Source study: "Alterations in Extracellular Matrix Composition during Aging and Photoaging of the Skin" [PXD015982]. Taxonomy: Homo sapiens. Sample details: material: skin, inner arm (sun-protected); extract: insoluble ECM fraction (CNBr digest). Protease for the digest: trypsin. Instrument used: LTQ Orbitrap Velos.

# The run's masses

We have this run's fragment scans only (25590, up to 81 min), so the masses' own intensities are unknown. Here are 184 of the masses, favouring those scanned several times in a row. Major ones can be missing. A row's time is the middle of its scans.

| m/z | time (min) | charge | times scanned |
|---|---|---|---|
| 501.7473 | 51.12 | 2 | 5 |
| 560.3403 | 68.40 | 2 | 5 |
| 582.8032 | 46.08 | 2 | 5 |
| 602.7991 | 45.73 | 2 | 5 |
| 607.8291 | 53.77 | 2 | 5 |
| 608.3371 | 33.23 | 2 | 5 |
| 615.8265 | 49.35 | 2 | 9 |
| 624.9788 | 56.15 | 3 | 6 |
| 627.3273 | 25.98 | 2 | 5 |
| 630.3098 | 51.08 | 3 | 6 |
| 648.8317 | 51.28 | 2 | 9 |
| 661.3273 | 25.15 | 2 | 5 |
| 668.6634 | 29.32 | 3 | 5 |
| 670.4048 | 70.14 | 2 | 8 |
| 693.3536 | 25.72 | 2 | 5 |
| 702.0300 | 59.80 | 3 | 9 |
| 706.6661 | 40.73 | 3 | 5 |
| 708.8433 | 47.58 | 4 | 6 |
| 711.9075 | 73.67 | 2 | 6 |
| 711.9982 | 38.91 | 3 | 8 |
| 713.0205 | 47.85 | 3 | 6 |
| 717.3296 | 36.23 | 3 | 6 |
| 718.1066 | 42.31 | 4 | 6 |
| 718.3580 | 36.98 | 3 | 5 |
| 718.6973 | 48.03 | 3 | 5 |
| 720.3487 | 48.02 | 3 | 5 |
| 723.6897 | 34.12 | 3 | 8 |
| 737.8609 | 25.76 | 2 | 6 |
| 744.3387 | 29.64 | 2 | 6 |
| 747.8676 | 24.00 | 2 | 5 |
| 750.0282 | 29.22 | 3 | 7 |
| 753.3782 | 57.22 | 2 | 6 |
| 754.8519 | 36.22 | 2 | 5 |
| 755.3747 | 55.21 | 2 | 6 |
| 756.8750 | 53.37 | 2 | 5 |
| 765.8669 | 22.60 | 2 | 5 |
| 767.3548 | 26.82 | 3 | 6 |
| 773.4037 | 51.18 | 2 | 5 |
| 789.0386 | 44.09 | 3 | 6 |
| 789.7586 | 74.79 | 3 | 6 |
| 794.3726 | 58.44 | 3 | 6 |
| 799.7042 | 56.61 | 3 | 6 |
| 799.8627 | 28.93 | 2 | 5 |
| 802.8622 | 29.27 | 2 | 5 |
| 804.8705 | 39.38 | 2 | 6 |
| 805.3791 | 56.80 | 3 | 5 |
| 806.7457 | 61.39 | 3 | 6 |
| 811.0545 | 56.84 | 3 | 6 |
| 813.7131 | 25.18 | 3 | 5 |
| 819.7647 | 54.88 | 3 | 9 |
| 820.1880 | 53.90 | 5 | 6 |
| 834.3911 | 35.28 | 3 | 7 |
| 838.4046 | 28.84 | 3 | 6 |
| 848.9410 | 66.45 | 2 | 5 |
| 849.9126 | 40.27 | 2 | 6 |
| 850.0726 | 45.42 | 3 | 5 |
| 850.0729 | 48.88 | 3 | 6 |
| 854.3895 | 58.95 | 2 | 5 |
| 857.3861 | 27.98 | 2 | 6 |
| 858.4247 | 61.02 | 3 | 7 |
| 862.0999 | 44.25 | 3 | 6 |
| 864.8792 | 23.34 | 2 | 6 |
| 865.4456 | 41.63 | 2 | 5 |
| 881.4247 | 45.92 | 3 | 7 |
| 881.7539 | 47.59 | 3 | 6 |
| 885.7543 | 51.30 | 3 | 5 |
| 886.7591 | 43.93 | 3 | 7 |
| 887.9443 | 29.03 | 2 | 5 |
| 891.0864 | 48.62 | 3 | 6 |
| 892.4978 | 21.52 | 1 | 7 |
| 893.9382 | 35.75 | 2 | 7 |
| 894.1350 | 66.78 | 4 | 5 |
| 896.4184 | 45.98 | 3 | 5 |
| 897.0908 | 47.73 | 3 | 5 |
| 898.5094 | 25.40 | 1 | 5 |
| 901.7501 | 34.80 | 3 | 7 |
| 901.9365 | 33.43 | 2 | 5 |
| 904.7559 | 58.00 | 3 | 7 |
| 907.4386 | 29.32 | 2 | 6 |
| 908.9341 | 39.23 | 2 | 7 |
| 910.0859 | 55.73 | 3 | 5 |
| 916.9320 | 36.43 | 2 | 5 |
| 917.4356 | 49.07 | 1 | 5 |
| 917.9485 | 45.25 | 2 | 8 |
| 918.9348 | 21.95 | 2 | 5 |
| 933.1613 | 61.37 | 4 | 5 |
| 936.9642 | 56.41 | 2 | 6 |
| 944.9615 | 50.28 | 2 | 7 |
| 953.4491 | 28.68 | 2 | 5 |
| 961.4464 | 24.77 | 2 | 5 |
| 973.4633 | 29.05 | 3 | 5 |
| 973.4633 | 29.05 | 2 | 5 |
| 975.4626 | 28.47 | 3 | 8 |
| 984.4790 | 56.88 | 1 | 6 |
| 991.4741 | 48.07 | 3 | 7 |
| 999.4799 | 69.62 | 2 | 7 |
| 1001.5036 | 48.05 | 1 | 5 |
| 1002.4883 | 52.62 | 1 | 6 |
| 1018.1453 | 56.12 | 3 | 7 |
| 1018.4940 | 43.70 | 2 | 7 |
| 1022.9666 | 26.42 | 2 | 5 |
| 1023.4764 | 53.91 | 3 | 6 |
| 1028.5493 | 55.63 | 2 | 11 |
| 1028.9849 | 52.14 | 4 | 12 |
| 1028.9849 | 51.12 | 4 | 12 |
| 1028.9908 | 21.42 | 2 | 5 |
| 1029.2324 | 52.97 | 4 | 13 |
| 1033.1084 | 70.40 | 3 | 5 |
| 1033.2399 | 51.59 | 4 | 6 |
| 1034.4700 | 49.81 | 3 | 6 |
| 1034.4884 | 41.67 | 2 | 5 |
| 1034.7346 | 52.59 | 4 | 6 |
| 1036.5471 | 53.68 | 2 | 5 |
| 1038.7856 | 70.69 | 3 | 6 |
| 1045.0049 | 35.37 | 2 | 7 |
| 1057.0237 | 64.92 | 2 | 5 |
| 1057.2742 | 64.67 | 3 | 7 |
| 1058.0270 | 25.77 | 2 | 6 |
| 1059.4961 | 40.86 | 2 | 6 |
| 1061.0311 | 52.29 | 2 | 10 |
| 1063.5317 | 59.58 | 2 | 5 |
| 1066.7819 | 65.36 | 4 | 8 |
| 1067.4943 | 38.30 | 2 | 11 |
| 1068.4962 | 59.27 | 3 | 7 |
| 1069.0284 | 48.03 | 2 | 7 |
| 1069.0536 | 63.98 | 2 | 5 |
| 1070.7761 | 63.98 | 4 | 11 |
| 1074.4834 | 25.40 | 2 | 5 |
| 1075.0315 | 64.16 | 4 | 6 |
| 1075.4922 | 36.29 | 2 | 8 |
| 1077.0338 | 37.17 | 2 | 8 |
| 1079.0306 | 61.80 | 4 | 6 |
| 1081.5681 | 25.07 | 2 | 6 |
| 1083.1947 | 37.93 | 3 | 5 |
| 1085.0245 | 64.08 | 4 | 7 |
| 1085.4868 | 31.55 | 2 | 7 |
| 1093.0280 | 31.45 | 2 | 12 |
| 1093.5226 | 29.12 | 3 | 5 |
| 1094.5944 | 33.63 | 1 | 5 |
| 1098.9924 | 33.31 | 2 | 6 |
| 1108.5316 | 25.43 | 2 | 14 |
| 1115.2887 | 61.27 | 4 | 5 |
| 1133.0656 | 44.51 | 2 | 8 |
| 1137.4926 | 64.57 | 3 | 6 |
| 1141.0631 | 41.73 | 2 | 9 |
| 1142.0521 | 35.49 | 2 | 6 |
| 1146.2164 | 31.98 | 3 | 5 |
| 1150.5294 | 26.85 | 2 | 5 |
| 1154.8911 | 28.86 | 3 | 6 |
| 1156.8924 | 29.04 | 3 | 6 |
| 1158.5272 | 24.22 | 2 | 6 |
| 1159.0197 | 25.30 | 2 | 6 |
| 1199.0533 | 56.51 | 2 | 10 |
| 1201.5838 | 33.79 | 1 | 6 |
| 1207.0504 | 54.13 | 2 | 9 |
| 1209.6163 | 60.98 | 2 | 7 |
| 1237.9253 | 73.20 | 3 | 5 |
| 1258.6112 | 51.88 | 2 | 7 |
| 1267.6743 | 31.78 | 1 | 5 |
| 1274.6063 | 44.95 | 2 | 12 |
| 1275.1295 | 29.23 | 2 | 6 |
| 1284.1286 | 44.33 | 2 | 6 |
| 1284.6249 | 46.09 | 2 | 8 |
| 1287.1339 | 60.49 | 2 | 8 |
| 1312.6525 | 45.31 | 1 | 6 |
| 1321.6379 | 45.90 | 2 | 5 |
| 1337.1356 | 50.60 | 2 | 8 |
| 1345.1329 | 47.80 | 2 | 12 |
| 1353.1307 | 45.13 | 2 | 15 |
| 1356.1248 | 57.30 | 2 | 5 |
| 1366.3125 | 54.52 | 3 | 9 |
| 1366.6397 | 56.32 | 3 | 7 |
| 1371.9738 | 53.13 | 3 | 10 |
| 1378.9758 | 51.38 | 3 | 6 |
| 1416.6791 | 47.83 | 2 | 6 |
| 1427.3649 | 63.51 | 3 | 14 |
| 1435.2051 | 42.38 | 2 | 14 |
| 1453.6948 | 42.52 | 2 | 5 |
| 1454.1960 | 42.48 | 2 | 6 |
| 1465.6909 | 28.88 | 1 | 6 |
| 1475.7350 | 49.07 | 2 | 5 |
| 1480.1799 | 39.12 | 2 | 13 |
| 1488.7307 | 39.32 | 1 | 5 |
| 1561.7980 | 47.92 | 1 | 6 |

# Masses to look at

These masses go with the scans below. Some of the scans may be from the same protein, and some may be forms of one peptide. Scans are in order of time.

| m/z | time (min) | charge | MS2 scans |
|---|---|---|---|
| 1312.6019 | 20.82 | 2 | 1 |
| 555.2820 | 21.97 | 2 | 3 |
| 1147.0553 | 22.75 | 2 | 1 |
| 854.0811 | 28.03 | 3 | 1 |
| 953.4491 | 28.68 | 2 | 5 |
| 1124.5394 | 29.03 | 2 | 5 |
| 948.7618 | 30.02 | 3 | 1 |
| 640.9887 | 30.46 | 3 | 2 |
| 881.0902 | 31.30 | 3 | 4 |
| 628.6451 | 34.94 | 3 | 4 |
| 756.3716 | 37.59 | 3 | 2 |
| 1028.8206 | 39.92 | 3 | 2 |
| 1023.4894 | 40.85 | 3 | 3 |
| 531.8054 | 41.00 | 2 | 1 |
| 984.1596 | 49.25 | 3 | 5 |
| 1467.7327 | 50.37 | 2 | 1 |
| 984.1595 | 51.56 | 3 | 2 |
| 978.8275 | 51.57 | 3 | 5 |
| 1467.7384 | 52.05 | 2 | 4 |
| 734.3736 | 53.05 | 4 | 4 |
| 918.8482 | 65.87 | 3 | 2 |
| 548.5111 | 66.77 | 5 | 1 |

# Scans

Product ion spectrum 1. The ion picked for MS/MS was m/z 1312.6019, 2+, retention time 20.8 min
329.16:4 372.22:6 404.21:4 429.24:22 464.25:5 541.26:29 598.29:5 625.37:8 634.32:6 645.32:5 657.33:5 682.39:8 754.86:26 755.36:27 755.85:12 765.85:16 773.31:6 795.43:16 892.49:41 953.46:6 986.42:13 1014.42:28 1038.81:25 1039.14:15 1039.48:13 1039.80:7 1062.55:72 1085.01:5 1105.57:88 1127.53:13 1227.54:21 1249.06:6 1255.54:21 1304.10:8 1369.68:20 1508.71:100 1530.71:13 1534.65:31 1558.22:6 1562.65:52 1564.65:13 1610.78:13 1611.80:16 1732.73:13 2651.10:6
Peak labels:
1062.55,y12
1562.65,b17
892.49,y10
1014.42,b11
429.24,y5
1255.54,b14
1369.68,y15
795.43,y9
1732.73,b19
1610.78,y18
986.42,a11
1304.10,prec-NH3++
625.37,y7
682.39,y8
773.31,b8
372.22,y4
464.25,int PP[+15.9949]GPV
329.16,b3
Matches:
* GDRGENGSP[+15.9949]GAP[+15.9949]GAP[+15.9949]GHP[+15.9949]GPP[+15.9949]GPVGPAGK | tentative, 40%

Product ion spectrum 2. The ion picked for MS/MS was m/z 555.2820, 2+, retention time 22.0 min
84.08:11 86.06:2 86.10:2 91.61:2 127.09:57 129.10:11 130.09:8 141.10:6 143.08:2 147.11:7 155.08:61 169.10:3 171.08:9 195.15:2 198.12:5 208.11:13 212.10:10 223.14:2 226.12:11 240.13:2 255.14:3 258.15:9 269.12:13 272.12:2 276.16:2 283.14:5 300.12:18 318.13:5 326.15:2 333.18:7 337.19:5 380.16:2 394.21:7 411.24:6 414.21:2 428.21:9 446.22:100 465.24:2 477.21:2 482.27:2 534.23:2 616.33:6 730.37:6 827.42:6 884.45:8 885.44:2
Peak labels:
446.22,y4
155.08,b2
127.09,a2
300.12,int P[+15.9949]GE
208.11,b3-H2O
269.12,int GPN
84.08,Imm-K-NH3
226.12,b3
129.10,y1-H2O
212.10,int PN
171.08,int P[+15.9949]G
428.21,y4-H2O
258.15,y2-H2O
130.09,y1-NH3
884.45,y9
333.18,y3
147.11,y1
827.42,y8
616.33,y6
141.10,int PA-CO
730.37,y7
198.12,a3
283.14,b4
169.10,int PA
255.14,a4
534.23,b7-NH3
477.21,b6-NH3
143.08,int P[+15.9949]G-CO
276.16,y2
86.10,Imm-L/I
326.15,int GPNG
414.21,y8++
Matches:
* GPAGPNGIP[+15.9949]GEK | fairly confident, 90%

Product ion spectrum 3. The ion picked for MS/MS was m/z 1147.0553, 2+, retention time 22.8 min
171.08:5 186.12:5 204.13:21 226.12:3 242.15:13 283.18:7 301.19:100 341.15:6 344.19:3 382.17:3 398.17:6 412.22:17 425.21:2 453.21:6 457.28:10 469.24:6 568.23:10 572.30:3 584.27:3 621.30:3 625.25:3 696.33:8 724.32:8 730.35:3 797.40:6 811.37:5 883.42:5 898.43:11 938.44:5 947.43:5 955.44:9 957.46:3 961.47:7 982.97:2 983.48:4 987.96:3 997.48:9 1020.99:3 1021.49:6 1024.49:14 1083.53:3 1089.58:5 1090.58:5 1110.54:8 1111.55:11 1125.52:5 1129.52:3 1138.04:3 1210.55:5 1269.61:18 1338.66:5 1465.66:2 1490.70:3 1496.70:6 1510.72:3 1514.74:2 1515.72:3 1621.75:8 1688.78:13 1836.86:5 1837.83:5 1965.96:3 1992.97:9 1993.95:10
Peak labels:
301.19,y3
204.13,y2
1269.61,b14
412.22,int P[+15.9949]GP[+15.9949]K
1024.49,y12
242.15,int P[+15.9949]K
457.28,y5
955.44,b11
961.47,y21++
283.18,y3-H2O
797.40,y9
453.21,int P[+15.9949]GGPGA
341.15,int PGAD
469.24,int P[+15.9949]GP[+15.9949]KG
398.17,int PGADG
1496.70,b17
186.12,y2-H2O
947.43,b22++
1338.66,y15
1210.55,y14
938.44,b11-NH3
171.08,int P[+15.9949]G
1836.86,b21
1083.53,b12
987.96,b23-H2O++
1138.04,prec-H2O++
1510.72,y17
226.12,int PGA
382.17,int P[+15.9949]GGPG
572.30,y6
584.27,int P[+15.9949]GP[+15.9949]KGD
Matches:
* GGLGSP[+15.9949]GP[+15.9949]KGDKGEP[+15.9949]GGPGADGVPGK | doubtful, 30%

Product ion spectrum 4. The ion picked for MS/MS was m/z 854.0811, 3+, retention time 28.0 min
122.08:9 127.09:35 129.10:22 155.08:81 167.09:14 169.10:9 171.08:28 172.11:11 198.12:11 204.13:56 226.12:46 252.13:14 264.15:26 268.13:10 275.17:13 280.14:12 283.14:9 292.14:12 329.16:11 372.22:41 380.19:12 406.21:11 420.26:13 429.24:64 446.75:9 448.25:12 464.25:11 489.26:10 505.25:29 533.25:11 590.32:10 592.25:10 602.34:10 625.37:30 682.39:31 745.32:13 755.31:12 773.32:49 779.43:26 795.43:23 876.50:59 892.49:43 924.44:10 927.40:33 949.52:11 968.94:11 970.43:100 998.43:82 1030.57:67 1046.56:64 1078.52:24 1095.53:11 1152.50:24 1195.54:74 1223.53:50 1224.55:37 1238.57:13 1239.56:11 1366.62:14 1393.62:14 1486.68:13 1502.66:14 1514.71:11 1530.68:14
Peak labels:
970.43,a11
998.43,b11
155.08,int PG
1195.54,a14
1030.57,y12
429.24,y5
876.50,y10
204.13,y2
1223.53,b14
773.32,b8
226.12,int PGA
372.22,y4
127.09,int PG-CO
927.40,b10
682.39,y8
625.37,y7
171.08,int P[+15.9949]G
779.43,y9
1152.50,b13
129.10,y1-H2O
252.13,int PGP
1530.68,b17
1393.62,b16
275.17,y3
745.32,a8
292.14,int GHP
380.19,int PGAPG
755.31,b8-H2O
448.25,int PPGPV
406.21,int PGPPG
533.25,int PGAP[+15.9949]GH
329.16,b3
283.14,int GAPG
169.10,int AP
Matches:
* GDRGENGSPGAPGAP[+15.9949]GHPGPPGPVGPAGK | tentative, 50%
* GDRGENGSPGAPGAPGHPGPP[+15.9949]GPVGPAGK | doubtful, 20%
These differ only in where the modification sits.

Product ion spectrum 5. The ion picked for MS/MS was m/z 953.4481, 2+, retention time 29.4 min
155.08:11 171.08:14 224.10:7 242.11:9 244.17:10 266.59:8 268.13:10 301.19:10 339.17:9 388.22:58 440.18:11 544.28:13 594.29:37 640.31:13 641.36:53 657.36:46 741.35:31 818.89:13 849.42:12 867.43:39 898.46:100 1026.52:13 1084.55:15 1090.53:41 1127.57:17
Peak labels:
898.46,y10
388.22,y4
641.36,y7
867.43,y20++
1127.57,y13
171.08,int P[+15.9949]G
818.89,y19++
1026.52,y12
155.08,int GP
440.18,b5
268.13,int GPP[+15.9949]
301.19,y3
244.17,y2
242.11,a3
339.17,int P[+15.9949]GPA
Matches:
* DGPP[+15.9949]GPAGNTGAP[+15.9949]GSPGVSGPK | doubtful, 20%
* DGPP[+15.9949]GPAGNTGAPGSP[+15.9949]GVSGPK | doubtful, 20%
These differ only in where the modification sits.

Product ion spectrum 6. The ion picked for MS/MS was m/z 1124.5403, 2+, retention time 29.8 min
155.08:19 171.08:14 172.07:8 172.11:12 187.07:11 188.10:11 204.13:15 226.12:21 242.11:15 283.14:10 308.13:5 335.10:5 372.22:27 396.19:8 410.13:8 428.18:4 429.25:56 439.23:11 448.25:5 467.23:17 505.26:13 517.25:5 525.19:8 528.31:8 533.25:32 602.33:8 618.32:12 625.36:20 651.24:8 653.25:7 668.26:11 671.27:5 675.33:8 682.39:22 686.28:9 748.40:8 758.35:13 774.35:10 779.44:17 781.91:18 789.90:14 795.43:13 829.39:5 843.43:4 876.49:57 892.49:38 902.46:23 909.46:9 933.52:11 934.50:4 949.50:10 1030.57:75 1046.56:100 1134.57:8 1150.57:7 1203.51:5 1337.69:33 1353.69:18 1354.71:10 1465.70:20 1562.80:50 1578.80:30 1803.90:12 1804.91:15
Peak labels:
1046.56,y12
876.49,y10
429.25,y5
1562.80,y18
1337.69,y15
372.22,y4
902.46,y21++
682.39,y8
226.12,int GAP
625.36,y7
155.08,int PG
781.91,y18++
467.23,int P[+15.9949]GAPGA
779.44,y9
242.11,int P[+15.9949]GA
204.13,y2
1804.91,y21 isotope
171.08,int P[+15.9949]G
1803.90,y21
933.52,y11
668.26,b8-H2O
187.07,b2
283.14,int GAPG
686.28,b8
396.19,int P[+15.9949]GAPG
172.07,int NG
528.31,y6
517.25,int PGAPGH
448.25,int PPGPV
308.13,int GHP[+15.9949]
Matches:
* GENGSP[+15.9949]GAPGAPGHP[+15.9949]GPPGPVGPAGK | doubtful, 25%
* GENGSP[+15.9949]GAPGAPGHPGPP[+15.9949]GPVGPAGK | doubtful, 25%
* GENGSP[+15.9949]GAPGAP[+15.9949]GHPGPPGPVGPAGK | doubtful, 25%
These differ only in where the modification sits.

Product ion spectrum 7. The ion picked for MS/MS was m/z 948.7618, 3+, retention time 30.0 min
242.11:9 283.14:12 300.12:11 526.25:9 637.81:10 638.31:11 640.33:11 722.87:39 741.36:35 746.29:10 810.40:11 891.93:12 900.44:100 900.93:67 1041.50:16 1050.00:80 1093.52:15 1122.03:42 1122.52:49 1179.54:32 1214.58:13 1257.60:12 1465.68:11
Peak labels:
900.44,y19++
1050.00,y22++
1122.03,y24++
722.87,y15++
1179.54,y25++
1041.50,y22-NH3++
1093.52,y23++
891.93,y19-NH3++
1257.60,y13-NH3
638.31,y13++ isotope
300.12,int P[+15.9949]GE
637.81,y13++
242.11,int P[+15.9949]GA
Matches:
* GEDGKDGSP[+15.9949]GEP[+15.9949]GANGLP[+15.9949]GAAGERGAP[+15.9949]GFR | tentative, 40%

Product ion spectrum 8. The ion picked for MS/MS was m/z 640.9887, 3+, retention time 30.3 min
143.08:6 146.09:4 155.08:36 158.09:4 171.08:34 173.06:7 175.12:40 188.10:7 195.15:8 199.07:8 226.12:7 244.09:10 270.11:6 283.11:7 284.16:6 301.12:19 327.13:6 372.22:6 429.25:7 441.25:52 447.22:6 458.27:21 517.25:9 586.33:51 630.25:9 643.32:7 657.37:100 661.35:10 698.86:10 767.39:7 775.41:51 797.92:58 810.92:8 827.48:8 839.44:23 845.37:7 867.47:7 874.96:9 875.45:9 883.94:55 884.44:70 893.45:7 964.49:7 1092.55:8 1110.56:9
Peak labels:
657.37,y7
441.25,y4-NH3
586.33,y6
775.41,y16++
175.12,y1
155.08,int GP
171.08,int P[+15.9949]G
839.44,y18++
458.27,y4
301.12,b4
244.09,b3
874.96,y19++
827.48,y9
810.92,y17++
173.06,b2
283.11,b4-H2O
143.08,int P[+15.9949]G-CO
284.16,int P[+15.9949]GL
158.09,y1-NH3
Matches:
* GDAGAP[+15.9949]GERGPP[+15.9949]GLAGAP[+15.9949]GLR | doubtful, 35%

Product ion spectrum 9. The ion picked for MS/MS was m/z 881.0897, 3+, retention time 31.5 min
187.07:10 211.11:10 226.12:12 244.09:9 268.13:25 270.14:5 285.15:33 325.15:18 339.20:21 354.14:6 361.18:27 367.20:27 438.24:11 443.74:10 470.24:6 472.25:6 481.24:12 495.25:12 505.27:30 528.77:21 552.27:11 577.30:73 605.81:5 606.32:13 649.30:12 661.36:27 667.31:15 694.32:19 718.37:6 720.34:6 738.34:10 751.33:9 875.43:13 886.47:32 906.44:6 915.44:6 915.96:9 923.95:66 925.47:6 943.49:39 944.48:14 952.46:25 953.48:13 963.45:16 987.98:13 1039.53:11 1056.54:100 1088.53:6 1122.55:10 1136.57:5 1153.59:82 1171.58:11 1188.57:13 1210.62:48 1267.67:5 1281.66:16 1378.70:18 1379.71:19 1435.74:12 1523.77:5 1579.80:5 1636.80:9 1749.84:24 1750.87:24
Peak labels: nothing assigned
Matches: no peptide assigned

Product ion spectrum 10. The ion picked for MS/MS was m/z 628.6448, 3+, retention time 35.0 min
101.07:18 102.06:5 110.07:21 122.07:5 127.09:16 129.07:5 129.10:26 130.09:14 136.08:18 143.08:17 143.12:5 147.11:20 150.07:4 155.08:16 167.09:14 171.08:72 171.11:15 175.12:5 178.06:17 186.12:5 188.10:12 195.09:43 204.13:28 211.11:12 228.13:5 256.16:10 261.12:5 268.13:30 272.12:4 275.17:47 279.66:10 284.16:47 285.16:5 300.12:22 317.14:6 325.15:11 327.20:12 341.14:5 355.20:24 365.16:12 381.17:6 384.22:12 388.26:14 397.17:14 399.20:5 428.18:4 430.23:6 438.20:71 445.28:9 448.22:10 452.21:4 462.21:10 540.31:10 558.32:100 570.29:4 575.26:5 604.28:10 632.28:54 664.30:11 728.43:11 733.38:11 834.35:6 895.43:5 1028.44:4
Peak labels:
558.32,y6
438.20,int P[+15.9949]GPP[+15.9949]G
632.28,b7
284.16,int GLP[+15.9949]
275.17,y3
195.09,b2
268.13,int P[+15.9949]GP
204.13,y2
129.10,y1-H2O
355.20,int P[+15.9949]GLA
300.12,int P[+15.9949]GE
110.07,Imm-H
147.11,y1
101.07,Imm-Q
130.09,y1-NH3
397.17,int PP[+15.9949]GE
167.09,a2
388.26,y4
728.43,y8
325.15,int GPP[+15.9949]G
604.28,a7
462.21,b5
279.66,y6++
445.28,y5
102.06,Imm-E
186.12,y2-H2O
575.26,b6
1028.44,b11
428.18,int P[+15.9949]GEQ
Matches:
* GHP[+15.9949]GPP[+15.9949]GPP[+15.9949]GEQGLP[+15.9949]GLAGK | leaning, 70%

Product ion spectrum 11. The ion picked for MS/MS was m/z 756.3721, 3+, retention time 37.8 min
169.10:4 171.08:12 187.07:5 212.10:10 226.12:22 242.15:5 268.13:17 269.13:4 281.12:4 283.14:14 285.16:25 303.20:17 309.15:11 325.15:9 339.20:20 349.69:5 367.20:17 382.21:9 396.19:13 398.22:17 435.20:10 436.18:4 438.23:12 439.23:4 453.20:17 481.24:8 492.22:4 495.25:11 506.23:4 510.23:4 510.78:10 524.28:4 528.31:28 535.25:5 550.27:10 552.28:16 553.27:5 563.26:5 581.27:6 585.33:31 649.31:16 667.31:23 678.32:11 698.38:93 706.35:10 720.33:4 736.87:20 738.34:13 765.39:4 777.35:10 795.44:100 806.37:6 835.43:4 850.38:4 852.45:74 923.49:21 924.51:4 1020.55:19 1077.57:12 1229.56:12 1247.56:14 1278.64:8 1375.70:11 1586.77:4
Peak labels:
795.44,y8
698.38,y7
852.45,y9
585.33,y6
528.31,y5
285.16,int QGV
667.31,b8
226.12,int PQ
923.49,y10
736.87,y17++
1020.55,y11
303.20,y3
453.20,int P[+15.9949]GPQG
398.22,y8++
268.13,int GPP[+15.9949]
367.20,int PP[+15.9949]GV
552.28,int P[+15.9949]GPQGV
283.14,int GPQ
1247.56,b16
738.34,b9
396.19,int P[+15.9949]GPQ
171.08,int P[+15.9949]G
438.23,int PP[+15.9949]GVA
1229.56,b16-H2O
1077.57,y12
495.25,int PP[+15.9949]GVAG
309.15,int GPPG
1375.70,y16
212.10,int GGP
510.78,y11++
777.35,b10-H2O
325.15,int GGPP[+15.9949]
382.21,int PQGV
1278.64,y15
187.07,b2
349.69,y7++
169.10,int PA
835.43,y9-NH3
765.39,y18++
720.33,b9-H2O
Matches:
* GEGGPP[+15.9949]GVAGPPGGSGPAGPP[+15.9949]GPQGVK | leaning, 70%

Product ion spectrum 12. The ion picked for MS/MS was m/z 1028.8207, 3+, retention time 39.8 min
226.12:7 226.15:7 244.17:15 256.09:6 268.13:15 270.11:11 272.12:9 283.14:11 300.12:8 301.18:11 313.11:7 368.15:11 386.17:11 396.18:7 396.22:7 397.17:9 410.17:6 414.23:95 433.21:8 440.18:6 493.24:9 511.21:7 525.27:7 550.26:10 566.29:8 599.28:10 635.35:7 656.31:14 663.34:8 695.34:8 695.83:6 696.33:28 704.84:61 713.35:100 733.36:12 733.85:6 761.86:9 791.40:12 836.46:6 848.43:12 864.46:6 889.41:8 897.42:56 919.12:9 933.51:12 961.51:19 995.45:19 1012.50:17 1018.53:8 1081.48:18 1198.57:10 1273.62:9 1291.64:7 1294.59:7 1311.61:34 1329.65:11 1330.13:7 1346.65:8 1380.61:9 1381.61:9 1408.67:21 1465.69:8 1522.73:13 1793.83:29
Peak labels:
713.35,y7
414.23,y4
704.84,y14++
897.42,y19++
1311.61,y13
1793.83,y19
696.33,y7-NH3
1408.67,y14
1012.50,y10
268.13,int GPP[+15.9949]
244.17,y2
656.31,y13++
1522.73,y16
733.36,y15++
301.18,y3
386.17,int P[+15.9949]GTGG
283.14,int GPQ
1198.57,y12
550.26,int PP[+15.9949]GPQG
599.28,int P[+15.9949]GENGK
1273.62,b14-H2O
761.86,y16++
397.17,int PP[+15.9949]GE
493.24,int PP[+15.9949]GPQ
272.12,int P[+15.9949]GT
566.29,int P[+15.9949]GPQGL
300.12,int P[+15.9949]GE
695.34,y7-H2O
1465.69,y15
396.22,y4-H2O
313.11,b4-H2O
1291.64,b14
1294.59,y13-NH3
226.15,y2-H2O
525.27,y5-H2O
511.21,int PP[+15.9949]GEN
226.12,int PQ
256.09,b3-H2O
410.17,b5-H2O
695.83,y14-H2O++
Matches:
* GDTGPP[+15.9949]GPQGLQGLP[+15.9949]GTGGPP[+15.9949]GENGKP[+15.9949]GEP[+15.9949]GPK | doubtful, 30%

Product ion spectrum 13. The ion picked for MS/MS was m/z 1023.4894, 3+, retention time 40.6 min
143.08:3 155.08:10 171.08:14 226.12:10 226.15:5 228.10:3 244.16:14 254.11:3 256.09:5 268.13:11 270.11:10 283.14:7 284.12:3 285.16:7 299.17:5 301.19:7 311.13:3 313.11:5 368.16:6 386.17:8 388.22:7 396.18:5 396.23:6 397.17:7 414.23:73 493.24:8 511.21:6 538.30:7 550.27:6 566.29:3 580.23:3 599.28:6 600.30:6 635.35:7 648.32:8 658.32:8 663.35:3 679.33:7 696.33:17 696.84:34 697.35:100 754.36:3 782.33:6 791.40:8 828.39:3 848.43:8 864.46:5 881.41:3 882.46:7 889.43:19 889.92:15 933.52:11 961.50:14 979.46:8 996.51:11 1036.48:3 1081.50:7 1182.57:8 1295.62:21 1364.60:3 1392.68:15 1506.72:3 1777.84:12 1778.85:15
Peak labels:
697.35,y7
414.23,y4
696.84,y14++
1295.62,y13
889.43,y19++
1392.68,y14
1778.85,y19 isotope
171.08,int P[+15.9949]G
244.16,y2
1777.84,y19
268.13,int GPP[+15.9949]
996.51,y10
155.08,int GP
226.12,int PQ
386.17,int P[+15.9949]GTGG
1182.57,y12
648.32,y13++
493.24,int PP[+15.9949]GPQ
283.14,int GPQ
679.33,y7-H2O
397.17,int PP[+15.9949]GE
882.46,y9
301.19,y3
396.23,y4-H2O
600.30,y6
599.28,int P[+15.9949]GENGK
511.21,int PP[+15.9949]GEN
226.15,y2-H2O
256.09,b3-H2O
313.11,b4-H2O
864.46,y9-H2O
299.17,int QGL
396.18,int P[+15.9949]GPQ
143.08,int P[+15.9949]G-CO
566.29,int P[+15.9949]GPQGL
1506.72,y16
580.23,b7-H2O
284.12,int PGE
Matches:
* GDTGPP[+15.9949]GPQGLQGLP[+15.9949]GTGGPP[+15.9949]GENGKPGEP[+15.9949]GPK | doubtful, 35%

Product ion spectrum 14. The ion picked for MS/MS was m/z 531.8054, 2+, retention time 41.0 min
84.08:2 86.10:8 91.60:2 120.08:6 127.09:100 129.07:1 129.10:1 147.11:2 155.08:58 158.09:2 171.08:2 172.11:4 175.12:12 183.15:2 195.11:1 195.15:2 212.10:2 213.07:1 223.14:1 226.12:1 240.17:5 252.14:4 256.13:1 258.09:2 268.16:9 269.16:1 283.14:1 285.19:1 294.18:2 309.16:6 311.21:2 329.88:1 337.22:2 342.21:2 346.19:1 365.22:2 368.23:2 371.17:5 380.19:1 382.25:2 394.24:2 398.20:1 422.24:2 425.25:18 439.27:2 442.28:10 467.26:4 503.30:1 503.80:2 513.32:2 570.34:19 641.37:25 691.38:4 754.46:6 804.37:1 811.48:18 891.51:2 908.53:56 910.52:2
Peak labels:
127.09,a2
155.08,b2
908.53,y10
641.37,y7
570.34,y6
425.25,y4-NH3
811.48,y9
175.12,y1
442.28,y4
268.16,int PGL
86.10,Imm-L/I
309.16,b4
754.46,y8
252.14,b3
467.26,int PGLAGA
422.24,b5
365.22,int PPGL
394.24,a5
158.09,y1-NH3
513.32,y5
891.51,y10-NH3
503.30,y11++
226.12,int GAP
283.14,int GAPG
195.11,int PP
129.07,int AG
Matches:
* GPPGLAGAPGLR | confident, 99%

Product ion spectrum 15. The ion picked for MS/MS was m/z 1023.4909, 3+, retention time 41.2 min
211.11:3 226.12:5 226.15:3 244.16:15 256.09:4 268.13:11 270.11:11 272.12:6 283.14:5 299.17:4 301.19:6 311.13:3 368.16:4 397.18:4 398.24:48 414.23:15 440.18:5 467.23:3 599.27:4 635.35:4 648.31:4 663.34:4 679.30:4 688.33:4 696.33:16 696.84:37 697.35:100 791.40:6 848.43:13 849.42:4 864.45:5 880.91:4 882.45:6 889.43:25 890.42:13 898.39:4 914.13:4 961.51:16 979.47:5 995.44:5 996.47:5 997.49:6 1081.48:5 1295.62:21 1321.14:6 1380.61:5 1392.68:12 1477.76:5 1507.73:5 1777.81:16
Peak labels:
697.35,y7
398.24,y4
696.84,y14++
889.43,y19++
1295.62,y13
1777.81,y19
244.16,y2
1392.68,y14
268.13,int GPP[+15.9949]
301.19,y3
1321.14,y28++
272.12,int P[+15.9949]GT
882.45,y9
864.45,y9-H2O
979.47,y10-NH3
283.14,int GPQ
226.12,int PQ
256.09,b3-H2O
880.91,y19-NH3++
688.33,y14-NH3++
299.17,int QGL
599.27,int P[+15.9949]GENGK
648.31,y13++
226.15,y2-H2O
211.11,int PP[+15.9949]
Matches:
* GDTGPP[+15.9949]GPQGLQGLP[+15.9949]GTGGPP[+15.9949]GENGKP[+15.9949]GEPGPK | doubtful, 25%
* GDTGPP[+15.9949]GPQGLQGLP[+15.9949]GTGGPP[+15.9949]GENGKPGEP[+15.9949]GPK | doubtful, 5%
These differ only in where the modification sits.

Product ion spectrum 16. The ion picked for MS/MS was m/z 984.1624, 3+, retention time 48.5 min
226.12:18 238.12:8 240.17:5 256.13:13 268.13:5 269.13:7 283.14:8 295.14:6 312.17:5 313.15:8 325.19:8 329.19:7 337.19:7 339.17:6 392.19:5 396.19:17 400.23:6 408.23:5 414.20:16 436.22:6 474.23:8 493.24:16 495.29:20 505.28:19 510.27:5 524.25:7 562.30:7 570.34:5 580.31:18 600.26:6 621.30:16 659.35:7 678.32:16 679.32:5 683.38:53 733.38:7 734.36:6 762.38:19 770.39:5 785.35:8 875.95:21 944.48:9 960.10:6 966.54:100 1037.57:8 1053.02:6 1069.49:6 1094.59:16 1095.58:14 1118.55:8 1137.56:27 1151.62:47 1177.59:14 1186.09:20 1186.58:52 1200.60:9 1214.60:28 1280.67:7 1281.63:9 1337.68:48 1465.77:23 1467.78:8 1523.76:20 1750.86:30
Peak labels:
966.54,y10
683.38,y7
1186.58,y26++ isotope
1337.68,y15
1151.62,y13
1750.86,y19
1214.60,y27++
1137.56,y25++
1465.77,y16
875.95,y19++
1186.09,y26++
505.28,b6-H2O
580.31,b7
226.12,int GPA
396.19,int P[+15.9949]GPAG
414.20,int P[+15.9949]GDK
493.24,int PP[+15.9949]GPAG
1094.59,y12
256.13,b3
944.48,b11
1200.60,b14
238.12,b3-H2O
313.15,b4
1037.57,y11
325.19,int GPIG
283.14,int GPAG
1280.67,y14
562.30,b7-H2O
329.19,y3
524.25,int P[+15.9949]GPAGQ
659.35,b8-H2O
400.23,y4
1069.49,b25-NH3++
295.14,b4-H2O
339.17,int P[+15.9949]GPA
436.22,int PP[+15.9949]GPA
392.19,b5-H2O
268.13,int GPP[+15.9949]
312.17,y3-NH3
570.34,y6
Matches:
* GPTGPIGPP[+15.9949]GPAGQP[+15.9949]GDKGEGGAP[+15.9949]GLP[+15.9949]GIAGPR | leaning, 65%

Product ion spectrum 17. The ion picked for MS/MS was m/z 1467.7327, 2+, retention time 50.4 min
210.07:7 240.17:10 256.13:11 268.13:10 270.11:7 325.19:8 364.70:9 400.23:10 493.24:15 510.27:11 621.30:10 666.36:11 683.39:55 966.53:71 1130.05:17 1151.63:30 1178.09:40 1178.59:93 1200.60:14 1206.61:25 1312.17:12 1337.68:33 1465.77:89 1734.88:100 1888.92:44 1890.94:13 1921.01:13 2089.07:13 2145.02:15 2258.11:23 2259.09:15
Peak labels:
1734.88,y19
1178.59,y26++ isotope
1465.77,y16
966.53,y10
683.39,y7
1178.09,y26++
1337.68,y15
1151.63,y13
1206.61,y27++
2258.11,y25
1200.60,b14
256.13,b3
666.36,y7-NH3
268.13,int GPP[+15.9949]
400.23,y4
325.19,int GPIG
270.11,int PGD
Matches:
* GPTGPIGPP[+15.9949]GPAGQPGDKGEGGAP[+15.9949]GLP[+15.9949]GIAGPR | doubtful, 35%

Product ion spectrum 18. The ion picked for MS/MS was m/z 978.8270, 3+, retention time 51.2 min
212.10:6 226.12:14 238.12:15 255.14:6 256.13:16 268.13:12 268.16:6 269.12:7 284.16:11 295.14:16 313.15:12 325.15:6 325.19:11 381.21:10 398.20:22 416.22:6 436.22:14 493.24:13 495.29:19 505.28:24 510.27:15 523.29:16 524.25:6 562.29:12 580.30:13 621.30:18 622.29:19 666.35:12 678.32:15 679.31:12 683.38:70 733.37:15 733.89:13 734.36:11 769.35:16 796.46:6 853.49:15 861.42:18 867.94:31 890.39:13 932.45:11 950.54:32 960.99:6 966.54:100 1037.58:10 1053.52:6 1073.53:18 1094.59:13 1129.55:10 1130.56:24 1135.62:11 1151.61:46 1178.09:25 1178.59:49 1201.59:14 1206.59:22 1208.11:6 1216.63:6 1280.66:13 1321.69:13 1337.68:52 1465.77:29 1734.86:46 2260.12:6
Peak labels:
966.54,y10
683.38,y7
1337.68,y15
1178.59,y26++ isotope
1734.86,y19
1151.61,y13
867.94,y19++
1465.77,y16
1178.09,y26++
505.28,b6-H2O
1206.59,y27++
398.20,int PGDK
495.29,a6
523.29,b6
256.13,b3
295.14,b4-H2O
853.49,y9
238.12,b3-H2O
226.12,int QP
436.22,int PP[+15.9949]GPA
580.30,b7
1094.59,y12
493.24,int PP[+15.9949]GPAG
1280.66,y14
666.35,y7-NH3
313.15,b4
562.29,b7-H2O
268.13,int GPP[+15.9949]
284.16,int P[+15.9949]GL
325.19,int GPIG
1129.55,y25++
1037.58,y11
381.21,int IGPP[+15.9949]
255.14,y2-NH3
325.15,int GPP[+15.9949]G
796.46,y8
268.16,int GPI
524.25,int P[+15.9949]GPAGQ
Matches:
* GPTGPIGPP[+15.9949]GPAGQPGDKGEGGAP[+15.9949]GLP[+15.9949]GIAGPR | tentative, 50%
* GPTGPIGPP[+15.9949]GPAGQPGDKGEGGAP[+15.9949]GLPGIAGP[+15.9949]R | doubtful, 20%
These differ only in where the modification sits.

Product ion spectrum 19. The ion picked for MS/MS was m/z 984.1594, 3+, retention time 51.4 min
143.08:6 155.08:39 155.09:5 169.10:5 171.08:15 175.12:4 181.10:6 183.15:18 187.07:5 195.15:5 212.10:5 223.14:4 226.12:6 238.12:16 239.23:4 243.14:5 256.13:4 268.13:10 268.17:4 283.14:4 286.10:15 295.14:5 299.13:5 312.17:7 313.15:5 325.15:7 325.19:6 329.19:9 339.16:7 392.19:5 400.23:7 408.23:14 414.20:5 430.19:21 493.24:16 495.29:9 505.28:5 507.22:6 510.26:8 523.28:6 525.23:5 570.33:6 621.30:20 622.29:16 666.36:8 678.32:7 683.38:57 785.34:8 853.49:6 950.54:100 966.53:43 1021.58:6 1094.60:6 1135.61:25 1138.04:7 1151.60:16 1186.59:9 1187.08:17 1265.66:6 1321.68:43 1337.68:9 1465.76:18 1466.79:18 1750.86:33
Peak labels:
683.38,y7
966.53,y10
155.08,b2
1750.86,y19
430.19,int DKGE
1465.76,y16
238.12,b3-H2O
1151.60,y13
493.24,int PP[+15.9949]GPAG
286.10,int P[+15.9949]GD
268.13,int GPP[+15.9949]
329.19,y3
1337.68,y15
666.36,y7-NH3
312.17,y3-NH3
325.15,int GPP[+15.9949]G
339.16,int P[+15.9949]GPA
400.23,y4
1094.60,y12
853.49,y9
226.12,int GPA
325.19,int GPIG
570.33,y6
505.28,b6-H2O
295.14,b4-H2O
313.15,b4
392.19,b5-H2O
299.13,int GQP[+15.9949]
256.13,b3
175.12,y1
283.14,int GPAG
Matches:
* GPTGPIGPP[+15.9949]GPAGQP[+15.9949]GDKGEGGAP[+15.9949]GLP[+15.9949]GIAGPR | doubtful, 35%

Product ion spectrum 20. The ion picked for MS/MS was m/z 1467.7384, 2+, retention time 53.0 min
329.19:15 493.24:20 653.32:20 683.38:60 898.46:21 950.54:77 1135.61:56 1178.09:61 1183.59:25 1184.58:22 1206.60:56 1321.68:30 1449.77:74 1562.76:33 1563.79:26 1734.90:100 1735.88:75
Peak labels:
1734.90,y19
950.54,y10
1449.77,y16
1178.09,y26++
683.38,y7
1206.60,y27++
1135.61,y13
1321.68,y15
1183.59,b14-NH3
493.24,int PP[+15.9949]GPAG
329.19,y3
Matches:
* GPTGPIGPP[+15.9949]GPAGQP[+15.9949]GDKGEGGAPGLP[+15.9949]GIAGPR | doubtful, 30%

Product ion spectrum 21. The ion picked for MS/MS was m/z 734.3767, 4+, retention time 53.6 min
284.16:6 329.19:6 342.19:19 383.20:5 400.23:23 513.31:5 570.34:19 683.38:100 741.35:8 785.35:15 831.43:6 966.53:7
Peak labels:
683.38,y7
400.23,y4
570.34,y6
342.19,y7++
966.53,y10
831.43,b10
284.16,int P[+15.9949]GL
329.19,y3
383.20,y4-NH3
Matches:
* GPTGPIGPPGPAGQP[+15.9949]GDKGEGGAP[+15.9949]GLP[+15.9949]GIAGPR | doubtful, 30%
* GPTGPIGPP[+15.9949]GPAGQPGDKGEGGAP[+15.9949]GLP[+15.9949]GIAGPR | doubtful, 5%
These differ only in where the modification sits.

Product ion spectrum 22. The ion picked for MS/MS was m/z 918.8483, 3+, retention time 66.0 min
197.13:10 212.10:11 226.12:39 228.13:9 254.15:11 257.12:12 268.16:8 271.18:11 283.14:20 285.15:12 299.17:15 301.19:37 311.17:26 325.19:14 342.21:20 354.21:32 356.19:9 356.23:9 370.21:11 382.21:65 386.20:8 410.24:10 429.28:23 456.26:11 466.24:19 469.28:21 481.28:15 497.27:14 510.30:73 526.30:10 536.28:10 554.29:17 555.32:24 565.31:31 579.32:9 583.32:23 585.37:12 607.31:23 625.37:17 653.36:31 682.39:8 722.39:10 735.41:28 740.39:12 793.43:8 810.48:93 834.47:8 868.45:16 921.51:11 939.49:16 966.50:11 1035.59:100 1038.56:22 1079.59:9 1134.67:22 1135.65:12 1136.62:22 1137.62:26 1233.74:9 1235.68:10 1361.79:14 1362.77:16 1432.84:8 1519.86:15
Peak labels:
1035.59,y11
810.48,y9
510.30,int PGAGVK
382.21,int PGAGV
226.12,int PGA
301.19,y3
565.31,b8-H2O
1137.62,b15 isotope
555.32,a8
583.32,b8
429.28,y4
1136.62,b15
1134.67,y12
342.21,a5
283.14,int QPG
466.24,b7-H2O
299.17,int GAGL
1519.86,y17
325.19,int VPQ
497.27,int P[+15.9949]GVGGL
1361.79,y15
257.12,b4
285.15,int GLGG
585.37,y6
921.51,y10-NH3
370.21,b5
966.50,b13
1235.68,b16
1233.74,y13
356.23,int AGVK
1079.59,b14
228.13,int GLG
1432.84,y16
Matches:
* AGAGLGGVP[+15.9949]GVGGLGVSAGAVVPQPGAGVKPGK | leaning, 70%

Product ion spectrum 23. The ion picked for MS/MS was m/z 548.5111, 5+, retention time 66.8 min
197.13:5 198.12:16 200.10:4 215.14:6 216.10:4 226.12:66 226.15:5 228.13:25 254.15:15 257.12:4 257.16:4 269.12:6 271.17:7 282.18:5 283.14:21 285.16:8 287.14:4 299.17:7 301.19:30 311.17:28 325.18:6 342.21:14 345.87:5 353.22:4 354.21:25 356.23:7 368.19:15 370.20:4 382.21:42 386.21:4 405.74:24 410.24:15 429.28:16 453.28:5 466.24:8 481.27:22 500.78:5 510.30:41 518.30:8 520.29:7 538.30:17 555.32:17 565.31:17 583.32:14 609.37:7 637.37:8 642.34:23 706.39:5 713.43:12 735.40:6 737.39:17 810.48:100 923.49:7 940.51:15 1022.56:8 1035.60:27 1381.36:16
Peak labels:
810.48,y9
226.12,int PGA
382.21,int PGAGV
510.30,int PGAGVK
301.19,y3
311.17,int GGVP
1035.60,y11
228.13,int GLG
405.74,y9++
481.27,int PGVGGL
283.14,int QPG
555.32,a8
565.31,b8-H2O
737.39,b10
429.28,y4
254.15,int GVP
368.19,int PGVGG
342.21,a5
583.32,b8
713.43,y8
518.30,y11++
285.16,int GLGG
466.24,b7-H2O
356.23,int AGVK
299.17,int GAGL
325.18,int VPQ
345.87,y11+++
257.12,b4
353.22,int VPGV
287.14,int SAGA
216.10,int SAG
370.20,b5
200.10,b3
Matches:
* AGAGLGGVPGVGGLGVSAGAVVPQPGAGVKPGK | fairly confident, 90%

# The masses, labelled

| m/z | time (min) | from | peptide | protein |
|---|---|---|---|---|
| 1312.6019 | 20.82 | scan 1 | GDRGENGSP[+15.9949]GAP[+15.9949]GAP[+15.9949]GHP[+15.9949]GPP[+15.9949]GPVGPAGK (only a guess) | COL3A1, if the peptide is right |
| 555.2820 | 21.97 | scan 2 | GPAGPNGIP[+15.9949]GEK | COL3A1 |
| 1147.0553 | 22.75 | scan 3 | GGLGSP[+15.9949]GP[+15.9949]KGDKGEP[+15.9949]GGPGADGVPGK (only a guess) | COL3A1, if the peptide is right |
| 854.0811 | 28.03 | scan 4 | GDRGENGSPGAPGAP[+15.9949]GHPGPPGPVGPAGK (only a guess) | COL3A1, if the peptide is right |
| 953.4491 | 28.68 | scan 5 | DGPP[+15.9949]GPAGNTGAP[+15.9949]GSPGVSGPK (only a guess) | COL3A1, if the peptide is right |
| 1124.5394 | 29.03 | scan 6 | GENGSP[+15.9949]GAPGAPGHP[+15.9949]GPPGPVGPAGK (only a guess) | COL3A1, if the peptide is right |
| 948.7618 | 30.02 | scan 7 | GEDGKDGSP[+15.9949]GEP[+15.9949]GANGLP[+15.9949]GAAGERGAP[+15.9949]GFR (only a guess) | COL3A1, if the peptide is right |
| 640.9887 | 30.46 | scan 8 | GDAGAP[+15.9949]GERGPP[+15.9949]GLAGAP[+15.9949]GLR (only a guess) | COL3A1, if the peptide is right |
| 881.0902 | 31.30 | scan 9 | not assigned | - |
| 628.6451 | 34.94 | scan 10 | GHP[+15.9949]GPP[+15.9949]GPP[+15.9949]GEQGLP[+15.9949]GLAGK (uncertain) | COL5A1, if the peptide is right |
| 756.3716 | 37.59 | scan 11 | GEGGPP[+15.9949]GVAGPPGGSGPAGPP[+15.9949]GPQGVK (uncertain) | COL3A1, if the peptide is right |
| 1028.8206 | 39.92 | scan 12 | GDTGPP[+15.9949]GPQGLQGLP[+15.9949]GTGGPP[+15.9949]GENGKP[+15.9949]GEP[+15.9949]GPK (only a guess) | COL3A1, if the peptide is right |
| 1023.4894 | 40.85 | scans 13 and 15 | GDTGPP[+15.9949]GPQGLQGLP[+15.9949]GTGGPP[+15.9949]GENGKPGEP[+15.9949]GPK (only a guess) | COL3A1, if the peptide is right |
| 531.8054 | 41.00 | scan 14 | GPPGLAGAPGLR | COL3A1 |
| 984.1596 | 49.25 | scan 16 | GPTGPIGPP[+15.9949]GPAGQP[+15.9949]GDKGEGGAP[+15.9949]GLP[+15.9949]GIAGPR (uncertain) | COL3A1, if the peptide is right |
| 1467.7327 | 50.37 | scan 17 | GPTGPIGPP[+15.9949]GPAGQPGDKGEGGAP[+15.9949]GLP[+15.9949]GIAGPR (only a guess) | COL3A1, if the peptide is right |
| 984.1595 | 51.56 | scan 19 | GPTGPIGPP[+15.9949]GPAGQP[+15.9949]GDKGEGGAP[+15.9949]GLP[+15.9949]GIAGPR (only a guess) | COL3A1, if the peptide is right |
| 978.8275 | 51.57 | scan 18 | GPTGPIGPP[+15.9949]GPAGQPGDKGEGGAP[+15.9949]GLP[+15.9949]GIAGPR (only a guess) | COL3A1, if the peptide is right |
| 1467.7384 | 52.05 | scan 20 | GPTGPIGPP[+15.9949]GPAGQP[+15.9949]GDKGEGGAPGLP[+15.9949]GIAGPR (only a guess) | COL3A1, if the peptide is right |
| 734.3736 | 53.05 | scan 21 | GPTGPIGPPGPAGQP[+15.9949]GDKGEGGAP[+15.9949]GLP[+15.9949]GIAGPR (only a guess) | COL3A1, if the peptide is right |
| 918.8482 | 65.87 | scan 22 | AGAGLGGVP[+15.9949]GVGGLGVSAGAVVPQPGAGVKPGK (uncertain) | ELN, if the peptide is right |
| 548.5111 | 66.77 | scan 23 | AGAGLGGVPGVGGLGVSAGAVVPQPGAGVKPGK | ELN |

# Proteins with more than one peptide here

- Scans 2 and 14: 2 peptides of Collagen alpha-1(III) chain (COL3A1, P02461). These scans cover residues 492-503 and 684-695 of its 1466 residues. Scans 1, 3, 4, 5, 6, 7, 8, 11, 12, 13, 15, 16, 17, 18, 19, 20 and 21 may belong here too.